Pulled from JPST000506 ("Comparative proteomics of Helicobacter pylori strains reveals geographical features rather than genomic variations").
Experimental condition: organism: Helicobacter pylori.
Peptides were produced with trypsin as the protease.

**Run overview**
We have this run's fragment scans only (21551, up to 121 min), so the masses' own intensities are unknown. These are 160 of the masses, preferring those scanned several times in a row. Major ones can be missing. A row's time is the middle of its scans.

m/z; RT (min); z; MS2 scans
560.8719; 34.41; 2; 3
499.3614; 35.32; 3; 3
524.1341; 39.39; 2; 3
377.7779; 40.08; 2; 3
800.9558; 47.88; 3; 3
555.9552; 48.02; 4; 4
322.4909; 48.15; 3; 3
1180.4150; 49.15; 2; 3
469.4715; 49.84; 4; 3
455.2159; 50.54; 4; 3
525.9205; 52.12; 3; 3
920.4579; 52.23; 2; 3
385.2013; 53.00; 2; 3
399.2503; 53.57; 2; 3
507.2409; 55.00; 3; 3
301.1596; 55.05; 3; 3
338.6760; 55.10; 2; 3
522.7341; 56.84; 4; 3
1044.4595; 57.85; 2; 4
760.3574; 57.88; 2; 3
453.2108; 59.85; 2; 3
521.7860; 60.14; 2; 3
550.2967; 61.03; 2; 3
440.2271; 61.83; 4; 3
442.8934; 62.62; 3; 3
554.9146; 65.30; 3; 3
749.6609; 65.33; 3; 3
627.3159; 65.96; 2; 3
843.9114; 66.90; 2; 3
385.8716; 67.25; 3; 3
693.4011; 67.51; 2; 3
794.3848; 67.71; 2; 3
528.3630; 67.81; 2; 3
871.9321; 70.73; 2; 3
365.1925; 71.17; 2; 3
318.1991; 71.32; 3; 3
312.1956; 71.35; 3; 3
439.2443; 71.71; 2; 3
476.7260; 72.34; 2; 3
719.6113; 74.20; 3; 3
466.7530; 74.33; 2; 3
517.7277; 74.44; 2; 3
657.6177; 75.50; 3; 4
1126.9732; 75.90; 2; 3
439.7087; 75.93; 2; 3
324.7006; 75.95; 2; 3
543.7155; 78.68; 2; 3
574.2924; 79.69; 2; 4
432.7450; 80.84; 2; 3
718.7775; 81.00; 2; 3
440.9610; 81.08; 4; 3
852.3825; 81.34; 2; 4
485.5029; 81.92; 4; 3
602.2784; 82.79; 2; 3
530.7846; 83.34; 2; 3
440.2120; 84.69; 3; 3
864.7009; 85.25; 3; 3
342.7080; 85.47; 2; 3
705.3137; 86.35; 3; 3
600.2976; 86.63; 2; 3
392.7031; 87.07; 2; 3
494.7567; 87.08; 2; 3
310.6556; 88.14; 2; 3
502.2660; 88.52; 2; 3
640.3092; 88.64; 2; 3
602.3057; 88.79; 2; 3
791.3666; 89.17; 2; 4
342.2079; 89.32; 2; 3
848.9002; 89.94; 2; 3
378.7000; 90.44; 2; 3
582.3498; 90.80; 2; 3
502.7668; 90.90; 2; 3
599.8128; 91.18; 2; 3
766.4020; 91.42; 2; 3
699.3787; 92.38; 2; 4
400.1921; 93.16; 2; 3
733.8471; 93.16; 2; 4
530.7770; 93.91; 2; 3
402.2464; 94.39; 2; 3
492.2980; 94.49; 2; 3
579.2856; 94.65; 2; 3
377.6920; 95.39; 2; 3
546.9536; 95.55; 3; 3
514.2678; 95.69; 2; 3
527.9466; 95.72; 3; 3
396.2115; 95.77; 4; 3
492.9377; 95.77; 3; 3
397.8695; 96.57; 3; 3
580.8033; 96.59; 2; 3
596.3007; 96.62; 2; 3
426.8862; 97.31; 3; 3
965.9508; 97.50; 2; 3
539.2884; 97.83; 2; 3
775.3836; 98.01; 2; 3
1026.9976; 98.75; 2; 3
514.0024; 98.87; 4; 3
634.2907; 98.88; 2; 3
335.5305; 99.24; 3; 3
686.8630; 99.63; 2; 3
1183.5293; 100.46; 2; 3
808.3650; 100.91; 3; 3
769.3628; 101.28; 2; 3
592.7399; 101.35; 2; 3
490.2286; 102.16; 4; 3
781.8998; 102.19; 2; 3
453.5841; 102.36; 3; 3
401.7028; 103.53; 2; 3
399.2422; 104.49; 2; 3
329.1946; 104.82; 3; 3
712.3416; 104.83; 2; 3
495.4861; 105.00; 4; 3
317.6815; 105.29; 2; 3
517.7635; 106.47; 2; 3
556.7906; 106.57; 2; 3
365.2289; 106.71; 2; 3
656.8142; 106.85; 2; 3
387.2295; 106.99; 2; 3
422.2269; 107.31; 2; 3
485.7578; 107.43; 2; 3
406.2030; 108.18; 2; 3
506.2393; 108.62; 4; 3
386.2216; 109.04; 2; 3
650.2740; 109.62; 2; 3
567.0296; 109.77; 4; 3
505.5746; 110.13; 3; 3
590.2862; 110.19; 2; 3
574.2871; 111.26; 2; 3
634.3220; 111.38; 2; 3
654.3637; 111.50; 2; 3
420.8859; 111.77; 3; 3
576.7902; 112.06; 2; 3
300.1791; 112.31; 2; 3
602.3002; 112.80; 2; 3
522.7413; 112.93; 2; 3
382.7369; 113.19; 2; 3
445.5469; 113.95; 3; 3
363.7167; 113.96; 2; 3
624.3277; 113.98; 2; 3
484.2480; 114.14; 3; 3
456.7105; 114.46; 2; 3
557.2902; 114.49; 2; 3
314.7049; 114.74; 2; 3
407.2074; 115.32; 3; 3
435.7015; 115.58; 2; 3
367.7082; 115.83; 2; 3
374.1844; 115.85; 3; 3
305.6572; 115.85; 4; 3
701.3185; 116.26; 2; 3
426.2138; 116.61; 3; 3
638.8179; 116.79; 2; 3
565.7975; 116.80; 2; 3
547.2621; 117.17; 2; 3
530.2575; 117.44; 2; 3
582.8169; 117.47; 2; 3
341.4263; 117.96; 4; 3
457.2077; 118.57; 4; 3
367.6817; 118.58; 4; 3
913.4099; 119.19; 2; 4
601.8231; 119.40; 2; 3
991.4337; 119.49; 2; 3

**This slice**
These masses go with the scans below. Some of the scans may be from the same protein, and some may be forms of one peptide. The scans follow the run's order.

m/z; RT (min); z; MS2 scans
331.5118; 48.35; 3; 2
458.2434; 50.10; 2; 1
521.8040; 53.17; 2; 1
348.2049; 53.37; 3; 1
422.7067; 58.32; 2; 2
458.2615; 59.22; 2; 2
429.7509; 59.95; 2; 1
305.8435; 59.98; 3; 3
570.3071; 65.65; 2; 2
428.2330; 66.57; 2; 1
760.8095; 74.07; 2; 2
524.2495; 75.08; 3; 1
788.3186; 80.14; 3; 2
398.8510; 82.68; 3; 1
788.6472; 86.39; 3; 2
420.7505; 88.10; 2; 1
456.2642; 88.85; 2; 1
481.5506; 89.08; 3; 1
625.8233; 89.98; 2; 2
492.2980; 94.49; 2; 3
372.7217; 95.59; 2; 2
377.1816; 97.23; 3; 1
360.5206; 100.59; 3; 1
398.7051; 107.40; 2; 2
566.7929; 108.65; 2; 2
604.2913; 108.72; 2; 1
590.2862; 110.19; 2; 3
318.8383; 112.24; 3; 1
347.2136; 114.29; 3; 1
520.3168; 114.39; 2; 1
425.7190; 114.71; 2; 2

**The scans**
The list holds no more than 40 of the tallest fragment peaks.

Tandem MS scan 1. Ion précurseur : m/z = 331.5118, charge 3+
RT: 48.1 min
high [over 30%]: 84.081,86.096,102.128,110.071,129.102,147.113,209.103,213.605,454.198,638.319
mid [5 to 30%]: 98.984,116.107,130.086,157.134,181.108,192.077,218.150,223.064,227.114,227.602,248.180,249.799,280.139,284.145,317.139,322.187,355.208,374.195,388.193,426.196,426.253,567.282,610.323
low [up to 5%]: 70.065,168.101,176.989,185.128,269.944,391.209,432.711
Best hit: RC(cam)HLAHAK
How sure: 0.99
From: Aminotransferase (HG562_03555, A0AAE7P6M9)
Identified fragments:
  147.113 y1 +K
  218.150 y2 +A
  355.208 y3 +H
  317.139 b2 +RC(cam)
  454.198 b3 +H
  227.602 b3 2+
  567.282 b4 +L
  284.145 b4 2+
  638.319 b5 +A
  388.193 b6 2+ +H
  129.102 y1-H2O
  130.086 y1-NH3
  610.323 a5
  157.134 LA-CO internal
  181.108 AH-CO internal
  185.128 LA internal
  209.103 AH internal
  280.139 AHA internal
  322.187 HLA internal
  84.081 immonium K-NH3
  86.096 immonium L/I
  110.071 immonium H

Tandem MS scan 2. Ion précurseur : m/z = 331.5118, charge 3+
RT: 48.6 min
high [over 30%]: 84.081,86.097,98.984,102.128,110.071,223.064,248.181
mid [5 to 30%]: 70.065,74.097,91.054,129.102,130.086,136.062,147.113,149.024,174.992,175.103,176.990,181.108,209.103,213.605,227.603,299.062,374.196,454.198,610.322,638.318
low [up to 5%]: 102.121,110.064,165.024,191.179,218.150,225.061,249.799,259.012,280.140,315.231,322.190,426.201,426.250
Same precursor as scan 1. Shared peaks include that scan's b3, b3 2+, b5, y1 and y2.
Best hit: RC(cam)HLAHAK
How sure: 0.98
From: Aminotransferase (HG562_03555, A0AAE7P6M9)
Identified fragments:
  147.113 y1 +K
  218.150 y2 +A
  426.250 y4 +AH
  454.198 b3 +RC(cam)H
  227.603 b3 2+
  638.318 b5 +LA
  129.102 y1-H2O
  130.086 y1-NH3
  426.201 a3
  610.322 a5
  280.140 AHA internal
  322.190 HLA internal
  84.081 immonium K-NH3
  86.097 immonium L/I
  110.071 immonium H

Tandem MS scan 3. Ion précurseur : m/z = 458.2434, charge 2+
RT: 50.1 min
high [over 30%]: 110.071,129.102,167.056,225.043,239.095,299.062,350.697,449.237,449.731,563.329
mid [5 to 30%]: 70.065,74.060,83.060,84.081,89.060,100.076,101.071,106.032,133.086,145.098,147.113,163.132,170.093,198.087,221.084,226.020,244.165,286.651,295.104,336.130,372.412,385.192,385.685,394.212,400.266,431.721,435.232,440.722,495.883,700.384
Best hit: QSHYRPK
How sure: 0.99
From: Peptidylprolyl isomerase (F7209_06385, A0ABD6HJS8)
Identified fragments:
  147.113 y1 +K
  244.165 y2 +P
  400.266 y3 +R
  563.329 y4 +Y
  700.384 y5 +H
  350.697 y5 2+
  394.212 y6 2+ +S
  385.192 b6 2+
  129.102 y1-H2O
  198.087 b2-H2O
  336.130 b3-NH3
  101.071 a1
  449.237 precursor-H2O 2+
  449.731 precursor-NH3 2+
  70.065 immonium P
  84.081 immonium K-NH3
  110.071 immonium H

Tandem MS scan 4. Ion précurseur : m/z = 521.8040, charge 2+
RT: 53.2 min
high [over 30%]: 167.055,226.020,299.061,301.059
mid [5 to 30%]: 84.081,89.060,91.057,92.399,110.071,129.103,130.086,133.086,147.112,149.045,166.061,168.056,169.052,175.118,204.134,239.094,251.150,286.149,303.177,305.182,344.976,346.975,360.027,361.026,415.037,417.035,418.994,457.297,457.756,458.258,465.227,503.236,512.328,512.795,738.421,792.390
Best hit: RLNKPETGK
How sure: 0.90
From: histidine kinase (AA973_04705, A0A1A9H9R9)
Identified fragments:
  147.112 y1 +K
  204.134 y2 +G
  305.182 y3 +T
  512.328 b4
  738.421 b6 +PE
  129.103 y1-H2O
  130.086 y1-NH3
  512.795 precursor-H2O 2+
  84.081 immonium K-NH3

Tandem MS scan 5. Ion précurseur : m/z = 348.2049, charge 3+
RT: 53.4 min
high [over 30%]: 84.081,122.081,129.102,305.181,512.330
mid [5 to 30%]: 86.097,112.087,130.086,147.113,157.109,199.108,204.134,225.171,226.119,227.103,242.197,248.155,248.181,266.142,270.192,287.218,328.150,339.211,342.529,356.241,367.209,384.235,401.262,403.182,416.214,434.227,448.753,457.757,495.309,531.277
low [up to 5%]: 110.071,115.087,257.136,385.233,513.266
The same neutral mass as scan 4, in a different charge state and at about the same time. The peaks in common include scan 4's b4, y1, y2 and y3.
Best hit: RLNKPETGK
How sure: 0.99
From: histidine kinase (AA973_04705, A0A1A9H9R9)
Identified fragments:
  147.113 y1 +K
  204.134 y2 +G
  305.181 y3 +T
  434.227 y4 +E
  531.277 y5 +P
  266.142 y5 2+
  270.192 b2 +RL
  384.235 b3 +N
  512.330 b4 +K
  448.753 b8 2+
  129.102 y1-H2O
  130.086 y1-NH3
  416.214 y4-H2O
  513.266 y5-H2O
  257.136 y5-H2O 2+
  367.209 b3-NH3
  248.155 b4-NH3 2+
  242.197 a2
  356.241 a3
  342.529 precursor-NH3 3+
  199.108 PE-CO internal
  227.103 PE internal
  328.150 PET internal
  84.081 immonium K-NH3
  86.097 immonium L/I
  112.087 immonium R-NH3

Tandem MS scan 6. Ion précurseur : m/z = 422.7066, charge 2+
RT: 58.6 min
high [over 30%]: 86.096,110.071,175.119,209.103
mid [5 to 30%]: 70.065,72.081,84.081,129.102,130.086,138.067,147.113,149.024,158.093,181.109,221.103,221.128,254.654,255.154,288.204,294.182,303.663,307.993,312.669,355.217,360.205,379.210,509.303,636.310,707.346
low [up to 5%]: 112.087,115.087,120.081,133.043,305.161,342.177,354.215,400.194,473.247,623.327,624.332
Best hit: HAYNPSR
How sure: 0.95
From: a variant or close relative of phosphoglycolate phosphatase (AM496_04235, A0ABD4B5U6)
Identified fragments:
  175.119 y1 +R
  473.247 y4 +NPS
  636.310 y5 +Y
  707.346 y6 +A
  209.103 b2 +HA
  158.093 y1-NH3
  342.177 y3-NH3
  181.109 a2
  70.065 immonium P
  110.071 immonium H
  112.087 immonium R-NH3

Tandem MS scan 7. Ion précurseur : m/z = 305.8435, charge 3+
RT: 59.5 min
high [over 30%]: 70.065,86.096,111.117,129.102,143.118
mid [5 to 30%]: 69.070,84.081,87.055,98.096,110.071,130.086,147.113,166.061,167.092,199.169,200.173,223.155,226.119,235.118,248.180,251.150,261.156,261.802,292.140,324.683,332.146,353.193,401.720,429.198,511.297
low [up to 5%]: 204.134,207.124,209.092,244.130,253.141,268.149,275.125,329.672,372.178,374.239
Best hit: LPH(cam)HINK
How sure: 0.70
From: Large ribosomal subunit protein bL32 (rpmF, P56054), if the peptide is right
Identified fragments:
  147.113 y1 +K
  261.156 y2 +N
  374.239 y3 +I
  511.297 y4 +H
  353.193 y5 2+ +H(cam)
  401.720 y6 2+ +P
  268.149 y6 3+
  129.102 y1-H2O
  130.086 y1-NH3
  244.130 y2-NH3
  429.198 PH(cam)H internal
  70.065 immonium P
  84.081 immonium K-NH3
  86.096 immonium L/I
  87.055 immonium N
  110.071 immonium H

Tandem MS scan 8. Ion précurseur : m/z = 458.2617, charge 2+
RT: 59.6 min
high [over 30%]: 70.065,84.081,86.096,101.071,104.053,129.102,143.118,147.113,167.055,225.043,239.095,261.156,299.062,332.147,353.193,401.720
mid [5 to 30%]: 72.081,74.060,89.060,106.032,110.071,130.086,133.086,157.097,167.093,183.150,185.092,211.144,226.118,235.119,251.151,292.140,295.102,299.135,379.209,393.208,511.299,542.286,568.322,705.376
Best hit: LPH(cam)HINK
How sure: 0.40
Could also be: LPHH(cam)INK - 0.35
From: Large ribosomal subunit protein bL32 (rpmF, P56054), if the peptide is right
Identified fragments (best match):
  147.113 y1 +K
  261.156 y2 +N
  511.299 y4 +HI
  705.376 y5 +H(cam)
  353.193 y5 2+
  401.720 y6 2+ +P
  211.144 b2 +LP
  542.286 b4 +H(cam)H
  129.102 y1-H2O
  130.086 y1-NH3
  393.208 y6-NH3 2+
  183.150 a2
  70.065 immonium P
  84.081 immonium K-NH3
  86.096 immonium L/I
  110.071 immonium H

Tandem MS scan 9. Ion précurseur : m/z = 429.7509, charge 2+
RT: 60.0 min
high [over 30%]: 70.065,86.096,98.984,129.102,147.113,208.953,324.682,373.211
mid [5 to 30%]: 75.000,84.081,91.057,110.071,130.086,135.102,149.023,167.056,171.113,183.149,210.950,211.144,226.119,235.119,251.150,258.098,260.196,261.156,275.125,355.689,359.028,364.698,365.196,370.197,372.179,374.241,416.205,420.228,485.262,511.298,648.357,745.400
Best hit: LPHHINK
How sure: 0.99
From: Large ribosomal subunit protein bL32 (rpmF, P56054)
Identified fragments:
  147.113 y1 +K
  261.156 y2 +N
  374.241 y3 +I
  511.298 y4 +H
  648.357 y5 +H
  324.682 y5 2+
  373.211 y6 2+ +P
  211.144 b2 +LP
  485.262 b4 +HH
  129.102 y1-H2O
  130.086 y1-NH3
  364.698 y6-NH3 2+
  183.149 a2
  235.119 PH internal
  251.150 HI internal
  275.125 HH internal
  372.179 PHH internal
  70.065 immonium P
  84.081 immonium K-NH3
  86.096 immonium L/I
  110.071 immonium H

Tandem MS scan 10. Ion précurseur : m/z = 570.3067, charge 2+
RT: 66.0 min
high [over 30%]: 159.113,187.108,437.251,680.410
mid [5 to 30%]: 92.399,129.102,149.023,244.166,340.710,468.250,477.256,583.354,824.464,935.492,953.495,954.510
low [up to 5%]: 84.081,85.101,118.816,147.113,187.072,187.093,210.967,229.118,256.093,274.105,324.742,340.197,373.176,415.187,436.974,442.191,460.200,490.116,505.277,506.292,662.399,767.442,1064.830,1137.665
Best hit: SVEGSPPNKPK
How sure: 0.99
From: phosphoglycolate phosphatase (AM496_04235, A0ABD4B5U6)
Identified fragments:
  147.113 y1 +K
  244.166 y2 +P
  583.354 y5 +PNK
  680.410 y6 +P
  340.710 y6 2+
  767.442 y7 +S
  824.464 y8 +G
  477.256 y9 2+ +E
  187.108 b2 +SV
  373.176 b4 +EG
  460.200 b5 +S
  129.102 y1-H2O
  935.492 y9-H2O
  468.250 y9-H2O 2+
  442.191 b5-H2O
  159.113 a2
  187.072 EG internal
  229.118 VE internal
  256.093 EGS-H2O internal
  274.105 EGS internal
  340.197 PNK internal
  437.251 PPNK internal
  84.081 immonium K-NH3

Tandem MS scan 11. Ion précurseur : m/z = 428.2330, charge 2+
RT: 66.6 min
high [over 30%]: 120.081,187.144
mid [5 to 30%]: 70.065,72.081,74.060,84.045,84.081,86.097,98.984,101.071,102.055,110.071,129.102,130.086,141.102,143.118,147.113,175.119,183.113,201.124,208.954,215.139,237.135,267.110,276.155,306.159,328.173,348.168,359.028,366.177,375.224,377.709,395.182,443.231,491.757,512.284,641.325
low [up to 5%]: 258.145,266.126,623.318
Best hit: TLEHVEK
How sure: 0.99
From: Carboxynorspermidine/carboxyspermidine decarboxylase (lysA_2, A0A377RNS3)
Identified fragments:
  147.113 y1 +K
  276.155 y2 +E
  375.224 y3 +V
  512.284 y4 +H
  641.325 y5 +E
  377.709 y6 2+ +L
  215.139 b2 +TL
  129.102 y1-H2O
  130.086 y1-NH3
  258.145 y2-H2O
  623.318 y5-H2O
  74.060 a1
  187.144 a2
  237.135 HV internal
  267.110 EH internal
  348.168 EHV-H2O internal
  366.177 EHV internal
  72.081 immonium V
  84.045 immonium E-H2O
  84.081 immonium K-NH3
  86.097 immonium L/I
  102.055 immonium E
  110.071 immonium H

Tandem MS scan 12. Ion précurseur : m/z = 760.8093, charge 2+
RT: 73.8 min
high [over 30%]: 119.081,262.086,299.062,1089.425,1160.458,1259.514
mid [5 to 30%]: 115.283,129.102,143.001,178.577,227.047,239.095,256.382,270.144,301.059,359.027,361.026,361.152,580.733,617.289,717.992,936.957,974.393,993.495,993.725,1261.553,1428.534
Best hit: TC(cam)VADESH(cam)AGC(cam)EK
How sure: 0.20
Could also be: TC(cam)VADESHAGC(cam)E(cam)K - 0.10; TC(cam)VADE(cam)SHAGC(cam)EK - 0.05
From: Albumin (ALB, P02769, Bos taurus), a common contaminant, if the peptide is right
Identified fragments (best match):
  974.393 y8
  1089.425 y9 +D
  1160.458 y10 +A
  580.733 y10 2+
  1259.514 y11 +V
  262.086 b2 +TC(cam)
  361.152 b3 +V
  129.102 y1-H2O

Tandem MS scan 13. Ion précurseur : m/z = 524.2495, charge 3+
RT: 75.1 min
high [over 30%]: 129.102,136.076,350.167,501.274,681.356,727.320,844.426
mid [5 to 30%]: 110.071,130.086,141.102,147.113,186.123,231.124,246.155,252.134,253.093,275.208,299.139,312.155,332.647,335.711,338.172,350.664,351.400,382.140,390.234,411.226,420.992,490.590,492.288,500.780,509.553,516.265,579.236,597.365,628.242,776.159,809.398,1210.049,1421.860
Best hit: KHDC(cam)SVYYQDKK
How sure: 0.99
From: 3',5'-cyclic-nucleotide phosphodiesterase (HP_1042, O25683)
Identified fragments:
  147.113 y1 +K
  275.208 y2 +K
  390.234 y3 +D
  681.356 y5 +YQ
  844.426 y6 +Y
  727.320 b6
  129.102 y1-H2O
  130.086 y1-NH3
  253.093 HD internal
  110.071 immonium H
  136.076 immonium Y

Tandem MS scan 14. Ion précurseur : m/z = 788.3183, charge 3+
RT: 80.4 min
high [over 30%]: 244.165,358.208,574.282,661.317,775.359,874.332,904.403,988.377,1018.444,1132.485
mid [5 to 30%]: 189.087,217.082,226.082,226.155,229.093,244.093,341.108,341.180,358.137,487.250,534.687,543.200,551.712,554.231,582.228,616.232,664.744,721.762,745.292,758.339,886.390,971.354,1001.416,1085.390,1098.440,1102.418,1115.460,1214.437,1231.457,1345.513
Best hit: TDNNHYENNENNENSSENPK
How sure: 0.99
From: Ribonuclease J (rnj, A0A7K1P1Y9)
Identified fragments:
  244.165 y2 +PK
  358.208 y3 +N
  487.250 y4 +E
  574.282 y5 +S
  661.317 y6 +S
  775.359 y7 +N
  904.403 y8 +E
  1018.444 y9 +N
  1132.485 y10 +N
  217.082 b2 +TD
  582.228 b5 +NNH
  745.292 b6 +Y
  874.332 b7 +E
  988.377 b8 +N
  1102.418 b9 +N
  551.712 b9 2+
  1231.457 b10 +E
  616.232 b10 2+
  1345.513 b11 +N
  226.155 y2-H2O
  341.180 y3-NH3
  758.339 y7-NH3
  886.390 y8-H2O
  1001.416 y9-NH3
  1115.460 y10-NH3
  971.354 b8-NH3
  1085.390 b9-NH3
  543.200 b9-NH3 2+
  1214.437 b10-NH3
  664.744 b11-NH3 2+
  721.762 b12-NH3 2+
  189.087 a2
  554.231 a5
  226.082 EN-H2O internal
  229.093 NN internal
  244.093 EN internal
  358.137 ENN internal

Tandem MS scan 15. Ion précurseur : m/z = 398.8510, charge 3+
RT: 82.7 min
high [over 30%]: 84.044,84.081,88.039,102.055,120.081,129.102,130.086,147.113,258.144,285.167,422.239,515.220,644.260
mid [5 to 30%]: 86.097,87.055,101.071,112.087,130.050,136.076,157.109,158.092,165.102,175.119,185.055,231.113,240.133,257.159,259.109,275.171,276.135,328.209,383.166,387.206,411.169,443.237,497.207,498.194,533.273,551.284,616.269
Best hit: RQDDEEFQK
How sure: 0.99
From: site-specific DNA-methyltransferase (adenine-specific) (HK440_00055, A0AAE7APY2)
Identified fragments:
  147.113 y1 +K
  275.171 y2 +Q
  422.239 y3 +F
  551.284 y4 +E
  285.167 b2 +RQ
  515.220 b4 +DD
  644.260 b5 +E
  129.102 y1-H2O
  130.086 y1-NH3
  257.159 y2-H2O
  258.144 y2-NH3
  533.273 y4-H2O
  383.166 b3-NH3
  497.207 b4-H2O
  498.194 b4-NH3
  616.269 a5
  276.135 FQ internal
  84.044 immonium E-H2O
  84.081 immonium K-NH3
  88.039 immonium D
  101.071 immonium Q
  102.055 immonium E
  112.087 immonium R-NH3
  120.081 immonium F

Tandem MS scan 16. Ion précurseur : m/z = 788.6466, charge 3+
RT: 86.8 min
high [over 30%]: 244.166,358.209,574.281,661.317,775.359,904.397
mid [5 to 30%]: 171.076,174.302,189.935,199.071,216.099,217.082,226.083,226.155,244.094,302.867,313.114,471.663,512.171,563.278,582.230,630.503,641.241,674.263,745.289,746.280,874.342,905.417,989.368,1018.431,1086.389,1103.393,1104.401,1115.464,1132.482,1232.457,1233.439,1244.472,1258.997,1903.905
Against scan 14, the neutral mass is about 0.98 Da heavier. Shared peaks include that scan's y2, y3, y5, y6, y7, y8, y9 and y10. Shifted by that mass: that scan's b8 to 989.368, b9 to 1103.393, b10 to 1232.457.
Best hit: TDNNHYEN(deam)NENNENSSENPK
How sure: 0.85
Could also be: TDNNHYENN(deam)ENNENSSENPK - 0.10
From: Ribonuclease J (rnj, A0A7K1P1Y9)
Identified fragments (best match):
  244.166 y2 +PK
  358.209 y3 +N
  574.281 y5 +SE
  661.317 y6 +S
  775.359 y7 +N
  904.397 y8 +E
  1018.431 y9 +N
  1132.482 y10 +N
  217.082 b2 +TD
  582.230 b5 +NNH
  745.289 b6 +Y
  874.342 b7 +E
  989.368 b8 +N(deam)
  1103.393 b9 +N
  1232.457 b10 +E
  226.155 y2-H2O
  1115.464 y10-NH3
  199.071 b2-H2O
  313.114 b3-H2O
  1086.389 b9-NH3
  216.099 NE-CO internal
  226.083 NE-H2O internal
  244.094 NE internal
  1104.401 b9 iso1

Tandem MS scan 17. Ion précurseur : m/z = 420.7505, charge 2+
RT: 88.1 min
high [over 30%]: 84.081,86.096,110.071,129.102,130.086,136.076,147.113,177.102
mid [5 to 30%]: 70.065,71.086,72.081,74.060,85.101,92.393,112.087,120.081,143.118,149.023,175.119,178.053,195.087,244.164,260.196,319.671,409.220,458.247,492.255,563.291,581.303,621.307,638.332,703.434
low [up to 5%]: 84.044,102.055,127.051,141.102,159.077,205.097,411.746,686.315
Best hit: HGTITALK
How sure: 0.90
From: CCA tRNA nucleotidyltransferase (HG562_03700, A0AAE7PBH1)
Identified fragments:
  147.113 y1 +K
  260.196 y2 +L
  703.434 y7
  195.087 b2 +HG
  409.220 b4 +TI
  581.303 b6 +TA
  129.102 y1-H2O
  130.086 y1-NH3
  492.255 b5-H2O
  563.291 b6-H2O
  411.746 precursor-H2O 2+
  159.077 GT internal
  74.060 immonium T
  84.081 immonium K-NH3
  86.096 immonium L/I
  110.071 immonium H

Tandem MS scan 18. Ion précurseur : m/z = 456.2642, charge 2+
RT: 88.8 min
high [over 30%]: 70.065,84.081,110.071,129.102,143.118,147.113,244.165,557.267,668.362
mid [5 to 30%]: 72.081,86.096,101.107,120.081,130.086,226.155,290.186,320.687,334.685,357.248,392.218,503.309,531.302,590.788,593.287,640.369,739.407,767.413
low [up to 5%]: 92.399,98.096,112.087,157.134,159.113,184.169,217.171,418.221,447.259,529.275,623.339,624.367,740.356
Best hit: RFNLHPK
How sure: 0.85
From: Protein-L-isoaspartate O-methyltransferase (pcm, A0AAE7DVS3)
Identified fragments:
  147.113 y1 +K
  244.165 y2 +P
  418.221 b3 +RFN
  531.302 b4 +L
  668.362 b5 +H
  334.685 b5 2+
  129.102 y1-H2O
  130.086 y1-NH3
  226.155 y2-H2O
  503.309 a4
  640.369 a5
  447.259 precursor-H2O 2+
  70.065 immonium P
  84.081 immonium K-NH3
  86.096 immonium L/I
  101.107 immonium K
  110.071 immonium H
  112.087 immonium R-NH3
  120.081 immonium F

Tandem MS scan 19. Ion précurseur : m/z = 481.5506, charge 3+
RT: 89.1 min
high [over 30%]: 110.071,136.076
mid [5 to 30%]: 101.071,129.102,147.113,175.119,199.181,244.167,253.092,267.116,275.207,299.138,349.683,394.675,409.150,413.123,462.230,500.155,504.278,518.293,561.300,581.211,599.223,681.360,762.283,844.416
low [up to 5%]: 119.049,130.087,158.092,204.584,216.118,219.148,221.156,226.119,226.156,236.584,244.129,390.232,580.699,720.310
Against scan 13, this peptide measures about 128.10 Da lighter. Shared peaks include that scan's y1, y2, y3, y5 and y6. Shifted by that mass: scan 13's b6 to 599.223 (b5 here).
Best hit: HDC(cam)SVYYQDKK
How sure: 0.99
From: 3',5'-cyclic-nucleotide phosphodiesterase (HP_1042, O25683)
Identified fragments:
  147.113 y1 +K
  275.207 y2 +K
  390.232 y3 +D
  518.293 y4 +Q
  681.360 y5 +Y
  844.416 y6 +Y
  253.092 b2 +HD
  413.123 b3 +C(cam)
  500.155 b4 +S
  599.223 b5 +V
  762.283 b6 +Y
  129.102 y1-H2O
  130.087 y1-NH3
  581.211 b5-H2O
  244.129 DK internal
  101.071 immonium Q
  110.071 immonium H
  136.076 immonium Y

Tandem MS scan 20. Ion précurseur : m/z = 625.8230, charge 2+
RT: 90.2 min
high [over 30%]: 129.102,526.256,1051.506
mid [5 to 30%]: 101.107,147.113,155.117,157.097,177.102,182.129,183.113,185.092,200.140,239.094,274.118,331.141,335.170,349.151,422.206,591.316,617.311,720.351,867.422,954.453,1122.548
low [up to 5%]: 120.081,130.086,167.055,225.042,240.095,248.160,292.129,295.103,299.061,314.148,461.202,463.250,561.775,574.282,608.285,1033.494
Best hit: KAPSFEQQSTK
How sure: 0.99
From: ATP synthase subunit beta (atpD, P55988)
Identified fragments:
  147.113 y1 +K
  248.160 y2 +T
  463.250 y4 +QS
  720.351 y6 +EQ
  867.422 y7 +F
  954.453 y8 +S
  1051.506 y9 +P
  526.256 y9 2+
  1122.548 y10 +A
  561.775 y10 2+
  200.140 b2 +KA
  129.102 y1-H2O
  130.086 y1-NH3
  574.282 y5-NH3
  1033.494 y9-H2O
  182.129 b2-H2O
  183.113 b2-NH3
  101.107 a1
  617.311 precursor-NH3 2+
  157.097 PS-CO internal
  185.092 PS internal
  461.202 PSFE internal
  120.081 immonium F

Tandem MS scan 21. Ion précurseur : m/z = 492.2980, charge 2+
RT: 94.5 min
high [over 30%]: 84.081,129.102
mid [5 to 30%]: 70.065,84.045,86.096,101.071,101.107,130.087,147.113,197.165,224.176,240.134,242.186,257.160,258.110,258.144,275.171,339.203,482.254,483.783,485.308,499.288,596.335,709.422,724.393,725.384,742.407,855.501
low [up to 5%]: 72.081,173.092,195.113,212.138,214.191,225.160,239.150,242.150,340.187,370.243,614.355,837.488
Best hit: KIQEPLQK
How sure: 0.99
From: Chemotaxis protein (HK440_01740, A0AAE7ASB1)
Identified fragments:
  147.113 y1 +K
  275.171 y2 +Q
  485.308 y4 +PL
  614.355 y5 +E
  742.407 y6 +Q
  855.501 y7 +I
  242.186 b2 +KI
  370.243 b3 +Q
  499.288 b4 +E
  596.335 b5 +P
  709.422 b6 +L
  837.488 b7 +Q
  129.102 y1-H2O
  130.087 y1-NH3
  257.160 y2-H2O
  258.144 y2-NH3
  724.393 y6-H2O
  725.384 y6-NH3
  224.176 b2-H2O
  225.160 b2-NH3
  482.254 b4-NH3
  101.107 a1
  214.191 a2
  483.783 precursor-NH3 2+
  242.150 IQ internal
  258.110 QE internal
  339.203 PLQ internal
  340.187 EPL internal
  70.065 immonium P
  84.045 immonium E-H2O
  84.081 immonium K-NH3
  86.096 immonium L/I
  101.071 immonium Q

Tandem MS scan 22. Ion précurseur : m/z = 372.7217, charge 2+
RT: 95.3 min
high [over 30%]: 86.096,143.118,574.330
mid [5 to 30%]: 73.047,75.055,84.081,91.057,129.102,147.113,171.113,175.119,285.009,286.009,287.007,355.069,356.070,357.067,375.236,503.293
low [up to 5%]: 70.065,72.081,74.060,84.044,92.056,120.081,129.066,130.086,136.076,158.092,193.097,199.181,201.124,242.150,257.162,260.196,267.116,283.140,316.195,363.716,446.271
Best hit: GIAGATVR
How sure: 0.99
From: histidine kinase (AA973_04705, A0A1A9H9R9)
Identified fragments:
  175.119 y1 +R
  375.236 y3 +TV
  446.271 y4 +A
  503.293 y5 +G
  574.330 y6 +A
  171.113 b2 +GI
  242.150 b3 +A
  158.092 y1-NH3
  257.162 y2-NH3
  143.118 a2
  363.716 precursor-H2O 2+
  129.066 AG internal
  201.124 TV internal
  72.081 immonium V
  74.060 immonium T
  86.096 immonium L/I

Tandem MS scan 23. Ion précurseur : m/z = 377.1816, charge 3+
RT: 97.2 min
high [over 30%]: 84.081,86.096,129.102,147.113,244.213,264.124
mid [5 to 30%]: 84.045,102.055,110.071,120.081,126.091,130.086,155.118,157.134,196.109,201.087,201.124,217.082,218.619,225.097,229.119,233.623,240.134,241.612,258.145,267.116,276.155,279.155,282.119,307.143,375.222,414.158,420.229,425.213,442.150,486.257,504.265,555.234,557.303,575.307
Best hit: (cam)-SHC(cam)IAEVEK
How sure: 0.60
Could also be: SH(cam)C(cam)IAEVEK - 0.15
From: Albumin (ALB, P02769, Bos taurus), a common contaminant, if the peptide is right
Identified fragments (best match):
  147.113 y1 +K
  276.155 y2 +E
  375.222 y3 +V
  504.265 y4 +E
  575.307 y5 +A
  282.119 b2 +(cam)-SH
  442.150 b3 +C(cam)
  555.234 b4 +I
  129.102 y1-H2O
  130.086 y1-NH3
  258.145 y2-H2O
  486.257 y4-H2O
  414.158 a3
  201.087 AE internal
  201.124 EV-CO internal
  229.119 EV internal
  84.045 immonium E-H2O
  84.081 immonium K-NH3
  86.096 immonium L/I
  102.055 immonium E
  110.071 immonium H

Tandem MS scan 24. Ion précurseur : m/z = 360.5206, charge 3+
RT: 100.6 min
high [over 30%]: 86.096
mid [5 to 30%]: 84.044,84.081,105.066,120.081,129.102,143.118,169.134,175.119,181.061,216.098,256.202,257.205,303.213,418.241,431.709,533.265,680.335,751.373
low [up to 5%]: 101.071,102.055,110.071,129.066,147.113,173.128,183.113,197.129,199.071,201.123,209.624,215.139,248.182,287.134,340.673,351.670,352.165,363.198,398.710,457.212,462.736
Best hit: ISQAFDDKR
How sure: 0.99
From: R4 protein (RGC53_06980, A0AAW8XEC0)
Identified fragments:
  175.119 y1 +R
  303.213 y2 +K
  418.241 y3 +D
  209.624 y3 2+
  533.265 y4 +D
  680.335 y5 +F
  340.673 y5 2+
  751.373 y6 +A
  201.123 b2 +IS
  431.709 y7-NH3 2+
  183.113 b2-H2O
  173.128 a2
  216.098 SQ internal
  287.134 SQA internal
  84.044 immonium Q-NH3
  84.081 immonium K-NH3
  86.096 immonium L/I
  101.071 immonium Q
  120.081 immonium F

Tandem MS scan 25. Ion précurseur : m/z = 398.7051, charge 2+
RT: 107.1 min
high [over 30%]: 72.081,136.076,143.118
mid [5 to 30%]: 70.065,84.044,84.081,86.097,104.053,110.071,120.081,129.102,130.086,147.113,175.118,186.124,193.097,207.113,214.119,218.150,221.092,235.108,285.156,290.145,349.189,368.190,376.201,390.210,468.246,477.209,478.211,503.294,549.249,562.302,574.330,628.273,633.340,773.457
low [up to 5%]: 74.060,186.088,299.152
Best hit: YANVMAK
How sure: 0.99
From: SH3 domain-containing protein (F7218_02150, A0A7K1NZ34)
Identified fragments:
  147.113 y1 +K
  218.150 y2 +A
  349.189 y3 +M
  562.302 y5 +NV
  633.340 y6 +A
  235.108 b2 +YA
  129.102 y1-H2O
  130.086 y1-NH3
  207.113 a2
  186.088 AN internal
  186.124 NV-CO internal
  214.119 NV internal
  285.156 ANV internal
  72.081 immonium V
  84.081 immonium K-NH3
  104.053 immonium M
  136.076 immonium Y

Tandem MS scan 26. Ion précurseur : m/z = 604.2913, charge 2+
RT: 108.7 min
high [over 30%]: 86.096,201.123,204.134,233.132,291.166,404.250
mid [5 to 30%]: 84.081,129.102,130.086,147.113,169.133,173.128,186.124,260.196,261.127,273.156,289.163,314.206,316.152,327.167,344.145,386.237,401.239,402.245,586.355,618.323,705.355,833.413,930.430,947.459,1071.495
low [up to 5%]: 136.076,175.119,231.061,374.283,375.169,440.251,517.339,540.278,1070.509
Best hit: M(ox)INQSSELNR
How sure: 0.99
From: 3',5'-cyclic-nucleotide phosphodiesterase (HP_1042, O25683)
Identified fragments:
  175.119 y1 +R
  289.163 y2 +N
  402.245 y3 +L
  618.323 y5 +SE
  705.355 y6 +S
  833.413 y7 +Q
  947.459 y8 +N
  261.127 b2 +M(ox)I
  375.169 b3 +N
  930.430 y8-NH3
  233.132 a2
  86.096 immonium L/I

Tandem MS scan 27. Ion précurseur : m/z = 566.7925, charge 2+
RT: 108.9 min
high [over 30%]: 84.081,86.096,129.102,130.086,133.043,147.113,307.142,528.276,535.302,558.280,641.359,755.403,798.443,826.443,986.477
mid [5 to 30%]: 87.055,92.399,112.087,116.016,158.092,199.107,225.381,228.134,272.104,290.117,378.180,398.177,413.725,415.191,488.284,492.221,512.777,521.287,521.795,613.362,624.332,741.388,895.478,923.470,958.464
Best hit: REEILNAC(cam)K
How sure: 0.99
From: site-specific DNA-methyltransferase (adenine-specific) (HK440_00055, A0AAE7APY2)
Identified fragments:
  147.113 y1 +K
  307.142 y2 +C(cam)
  378.180 y3 +A
  492.221 y4 +N
  415.191 b3 +REE
  528.276 b4 +I
  641.359 b5 +L
  755.403 b6 +N
  826.443 b7 +A
  413.725 b7 2+
  986.477 b8 +C(cam)
  129.102 y1-H2O
  130.086 y1-NH3
  290.117 y2-NH3
  958.464 y8-H2O
  624.332 b5-NH3
  613.362 a5
  798.443 a7
  558.280 precursor-NH3 2+
  228.134 LN internal
  84.081 immonium K-NH3
  86.096 immonium L/I
  87.055 immonium N
  112.087 immonium R-NH3
  133.043 immonium C(cam)

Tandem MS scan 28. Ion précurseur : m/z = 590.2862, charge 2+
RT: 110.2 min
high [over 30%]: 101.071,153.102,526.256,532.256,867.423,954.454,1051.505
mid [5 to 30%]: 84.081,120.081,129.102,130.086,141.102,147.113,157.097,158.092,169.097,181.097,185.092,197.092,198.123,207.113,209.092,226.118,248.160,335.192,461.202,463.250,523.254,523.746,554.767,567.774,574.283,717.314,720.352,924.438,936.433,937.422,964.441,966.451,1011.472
Best hit: unknown

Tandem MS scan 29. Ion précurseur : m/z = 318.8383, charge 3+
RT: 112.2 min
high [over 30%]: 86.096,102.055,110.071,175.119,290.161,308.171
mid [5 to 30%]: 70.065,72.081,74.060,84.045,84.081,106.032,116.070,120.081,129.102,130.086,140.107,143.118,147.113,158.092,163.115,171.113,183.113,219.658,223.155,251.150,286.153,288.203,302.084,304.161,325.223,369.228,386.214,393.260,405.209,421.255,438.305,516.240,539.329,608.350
Best hit: HLGLETER
How sure: 0.99
From: UDP-MurNac-pentapeptide presynthetase MurF (B0X41_08405, A0AB36K9H4)
Identified fragments:
  175.119 y1 +R
  304.161 y2 +E
  405.209 y3 +T
  251.150 b2 +HL
  308.171 b3 +G
  421.255 b4 +L
  158.092 y1-NH3
  286.153 y2-H2O
  516.240 y4-H2O
  290.161 b3-H2O
  223.155 a2
  393.260 a4
  143.118 LG-CO internal
  171.113 LG internal
  74.060 immonium T
  84.045 immonium E-H2O
  86.096 immonium L/I
  102.055 immonium E
  110.071 immonium H

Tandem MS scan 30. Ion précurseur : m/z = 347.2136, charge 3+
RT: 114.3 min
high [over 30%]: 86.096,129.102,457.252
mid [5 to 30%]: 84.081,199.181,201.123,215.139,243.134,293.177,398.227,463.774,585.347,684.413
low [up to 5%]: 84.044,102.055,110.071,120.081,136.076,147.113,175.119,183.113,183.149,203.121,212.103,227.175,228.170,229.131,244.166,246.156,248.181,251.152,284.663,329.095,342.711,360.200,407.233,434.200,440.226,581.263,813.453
Best hit: ILEVKPNAR
How sure: 0.99
From: mannose-1-phosphate guanylyltransferase (EGW01_01725, A0A3N5CJY6)
Identified fragments:
  175.119 y1 +R
  246.156 y2 +A
  360.200 y3 +N
  457.252 y4 +P
  229.131 y4 2+
  585.347 y5 +K
  293.177 y5 2+
  684.413 y6 +V
  342.711 y6 2+
  813.453 y7 +E
  407.233 y7 2+
  463.774 y8 2+ +L
  227.175 b2 +IL
  440.226 y4-NH3
  284.663 y5-NH3 2+
  398.227 y7-H2O 2+
  199.181 a2
  212.103 PN internal
  215.139 LE-CO internal
  228.170 VK internal
  243.134 LE internal
  84.044 immonium E-H2O
  84.081 immonium K-NH3
  86.096 immonium L/I
  102.055 immonium E

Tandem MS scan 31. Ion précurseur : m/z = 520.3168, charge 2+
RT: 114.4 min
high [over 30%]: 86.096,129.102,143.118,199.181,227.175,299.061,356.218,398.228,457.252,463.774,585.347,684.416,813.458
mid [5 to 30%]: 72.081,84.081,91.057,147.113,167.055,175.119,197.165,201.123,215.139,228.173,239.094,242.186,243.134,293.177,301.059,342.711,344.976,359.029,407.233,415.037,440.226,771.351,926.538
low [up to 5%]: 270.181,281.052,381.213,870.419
The same neutral mass as scan 30, in a different charge state and at about the same time. Recurring here: that scan's y4, y5, y5 2+, y6, y6 2+, y7, y7 2+ and y8 2+.
Best hit: ILEVKPNAR
How sure: 0.99
From: mannose-1-phosphate guanylyltransferase (EGW01_01725, A0A3N5CJY6)
Identified fragments:
  175.119 y1 +R
  457.252 y4 +PNA
  585.347 y5 +K
  293.177 y5 2+
  684.416 y6 +V
  342.711 y6 2+
  813.458 y7 +E
  407.233 y7 2+
  926.538 y8 +L
  463.774 y8 2+
  227.175 b2 +IL
  356.218 b3 +E
  440.226 y4-NH3
  398.228 y7-H2O 2+
  199.181 a2
  215.139 LE-CO internal
  243.134 LE internal
  72.081 immonium V
  84.081 immonium K-NH3
  86.096 immonium L/I

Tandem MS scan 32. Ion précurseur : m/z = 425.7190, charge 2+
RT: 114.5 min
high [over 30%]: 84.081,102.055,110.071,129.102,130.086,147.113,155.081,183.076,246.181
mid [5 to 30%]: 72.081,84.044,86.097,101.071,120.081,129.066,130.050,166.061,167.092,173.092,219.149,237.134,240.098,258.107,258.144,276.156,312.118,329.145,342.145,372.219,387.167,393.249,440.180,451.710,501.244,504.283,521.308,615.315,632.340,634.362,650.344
Best hit: EAEQFVK
How sure: 0.99
From: Fructose-bisphosphate aldolase (fba, P56109)
Identified fragments:
  147.113 y1 +K
  246.181 y2 +V
  393.249 y3 +F
  521.308 y4 +Q
  650.344 y5 +E
  129.102 y1-H2O
  130.086 y1-NH3
  504.283 y4-NH3
  632.340 y5-H2O
  183.076 b2-H2O
  312.118 b3-H2O
  440.180 b4-H2O
  102.055 a1
  173.092 a2
  240.098 EQ-H2O internal
  258.107 EQ internal
  329.145 AEQ internal
  72.081 immonium V
  84.044 immonium E-H2O
  84.081 immonium K-NH3
  101.071 immonium Q
  120.081 immonium F

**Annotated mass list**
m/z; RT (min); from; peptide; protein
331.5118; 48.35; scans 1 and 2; RC(cam)HLAHAK; Aminotransferase (A0AAE7P6M9)
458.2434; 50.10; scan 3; QSHYRPK; Peptidylprolyl isomerase (A0ABD6HJS8)
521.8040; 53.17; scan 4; RLNKPETGK; histidine kinase (A0A1A9H9R9)
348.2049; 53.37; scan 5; RLNKPETGK; histidine kinase (A0A1A9H9R9)
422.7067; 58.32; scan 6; HAYNPSR; a variant or close relative of phosphoglycolate phosphatase (A0ABD4B5U6)
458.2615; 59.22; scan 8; LPH(cam)HINK (only a guess); rpmF, if the peptide is right
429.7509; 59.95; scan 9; LPHHINK; rpmF
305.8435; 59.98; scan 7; LPH(cam)HINK (uncertain); rpmF, if the peptide is right
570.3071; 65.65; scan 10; SVEGSPPNKPK; phosphoglycolate phosphatase (A0ABD4B5U6)
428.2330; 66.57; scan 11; TLEHVEK; Carboxynorspermidine/carboxyspermidine decarboxylase (A0A377RNS3)
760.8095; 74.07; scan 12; TC(cam)VADESH(cam)AGC(cam)EK (only a guess); ALB of Bos taurus, a contaminant, if the peptide is right
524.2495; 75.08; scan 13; KHDC(cam)SVYYQDKK; HP_1042
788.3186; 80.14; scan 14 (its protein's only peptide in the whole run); TDNNHYENNENNENSSENPK; rnj (rests on one peptide)
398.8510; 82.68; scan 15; RQDDEEFQK; site-specific DNA-methyltransferase (adenine-specific) (A0AAE7APY2)
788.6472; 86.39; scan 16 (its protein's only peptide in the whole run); TDNNHYEN(deam)NENNENSSENPK (site uncertain); rnj (rests on one peptide)
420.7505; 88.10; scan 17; HGTITALK; CCA tRNA nucleotidyltransferase (A0AAE7PBH1)
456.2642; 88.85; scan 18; RFNLHPK; pcm
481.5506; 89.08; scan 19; HDC(cam)SVYYQDKK; HP_1042
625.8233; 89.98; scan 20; KAPSFEQQSTK; atpD
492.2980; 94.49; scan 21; KIQEPLQK; Chemotaxis protein (A0AAE7ASB1)
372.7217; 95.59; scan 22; GIAGATVR; histidine kinase (A0A1A9H9R9)
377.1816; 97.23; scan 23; (cam)-SHC(cam)IAEVEK (uncertain); ALB of Bos taurus, a contaminant, if the peptide is right
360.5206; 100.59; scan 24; ISQAFDDKR; R4 protein (A0AAW8XEC0)
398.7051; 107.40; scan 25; YANVMAK; SH3 domain-containing protein (A0A7K1NZ34)
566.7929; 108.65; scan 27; REEILNAC(cam)K; site-specific DNA-methyltransferase (adenine-specific) (A0AAE7APY2)
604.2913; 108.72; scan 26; M(ox)INQSSELNR; HP_1042
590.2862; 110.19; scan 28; not assigned; -
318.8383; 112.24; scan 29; HLGLETER; UDP-MurNac-pentapeptide presynthetase MurF (A0AB36K9H4)
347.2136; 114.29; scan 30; ILEVKPNAR; mannose-1-phosphate guanylyltransferase (A0A3N5CJY6)
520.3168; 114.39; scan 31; ILEVKPNAR; mannose-1-phosphate guanylyltransferase (A0A3N5CJY6)
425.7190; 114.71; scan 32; EAEQFVK; fba

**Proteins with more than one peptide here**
- Scans 4, 5 and 22: 2 peptides of histidine kinase (AA973_04705, A0A1A9H9R9). These scans cover residues 430-438 and 657-664 of its 834 residues.
- Scans 6 and 10: 2 peptides of phosphoglycolate phosphatase (AM496_04235, A0ABD4B5U6) or of its close relatives.
- Scans 13, 19 and 26: 3 peptides of 3',5'-cyclic-nucleotide phosphodiesterase (HP_1042, O25683). These scans cover residues 170-179 and 247-258 of its 348 residues.
- Scans 15 and 27: 2 peptides of site-specific DNA-methyltransferase (adenine-specific) (HK440_00055, A0AAE7APY2). These scans cover residues 42-50 and 1013-1021 of its 1259 residues.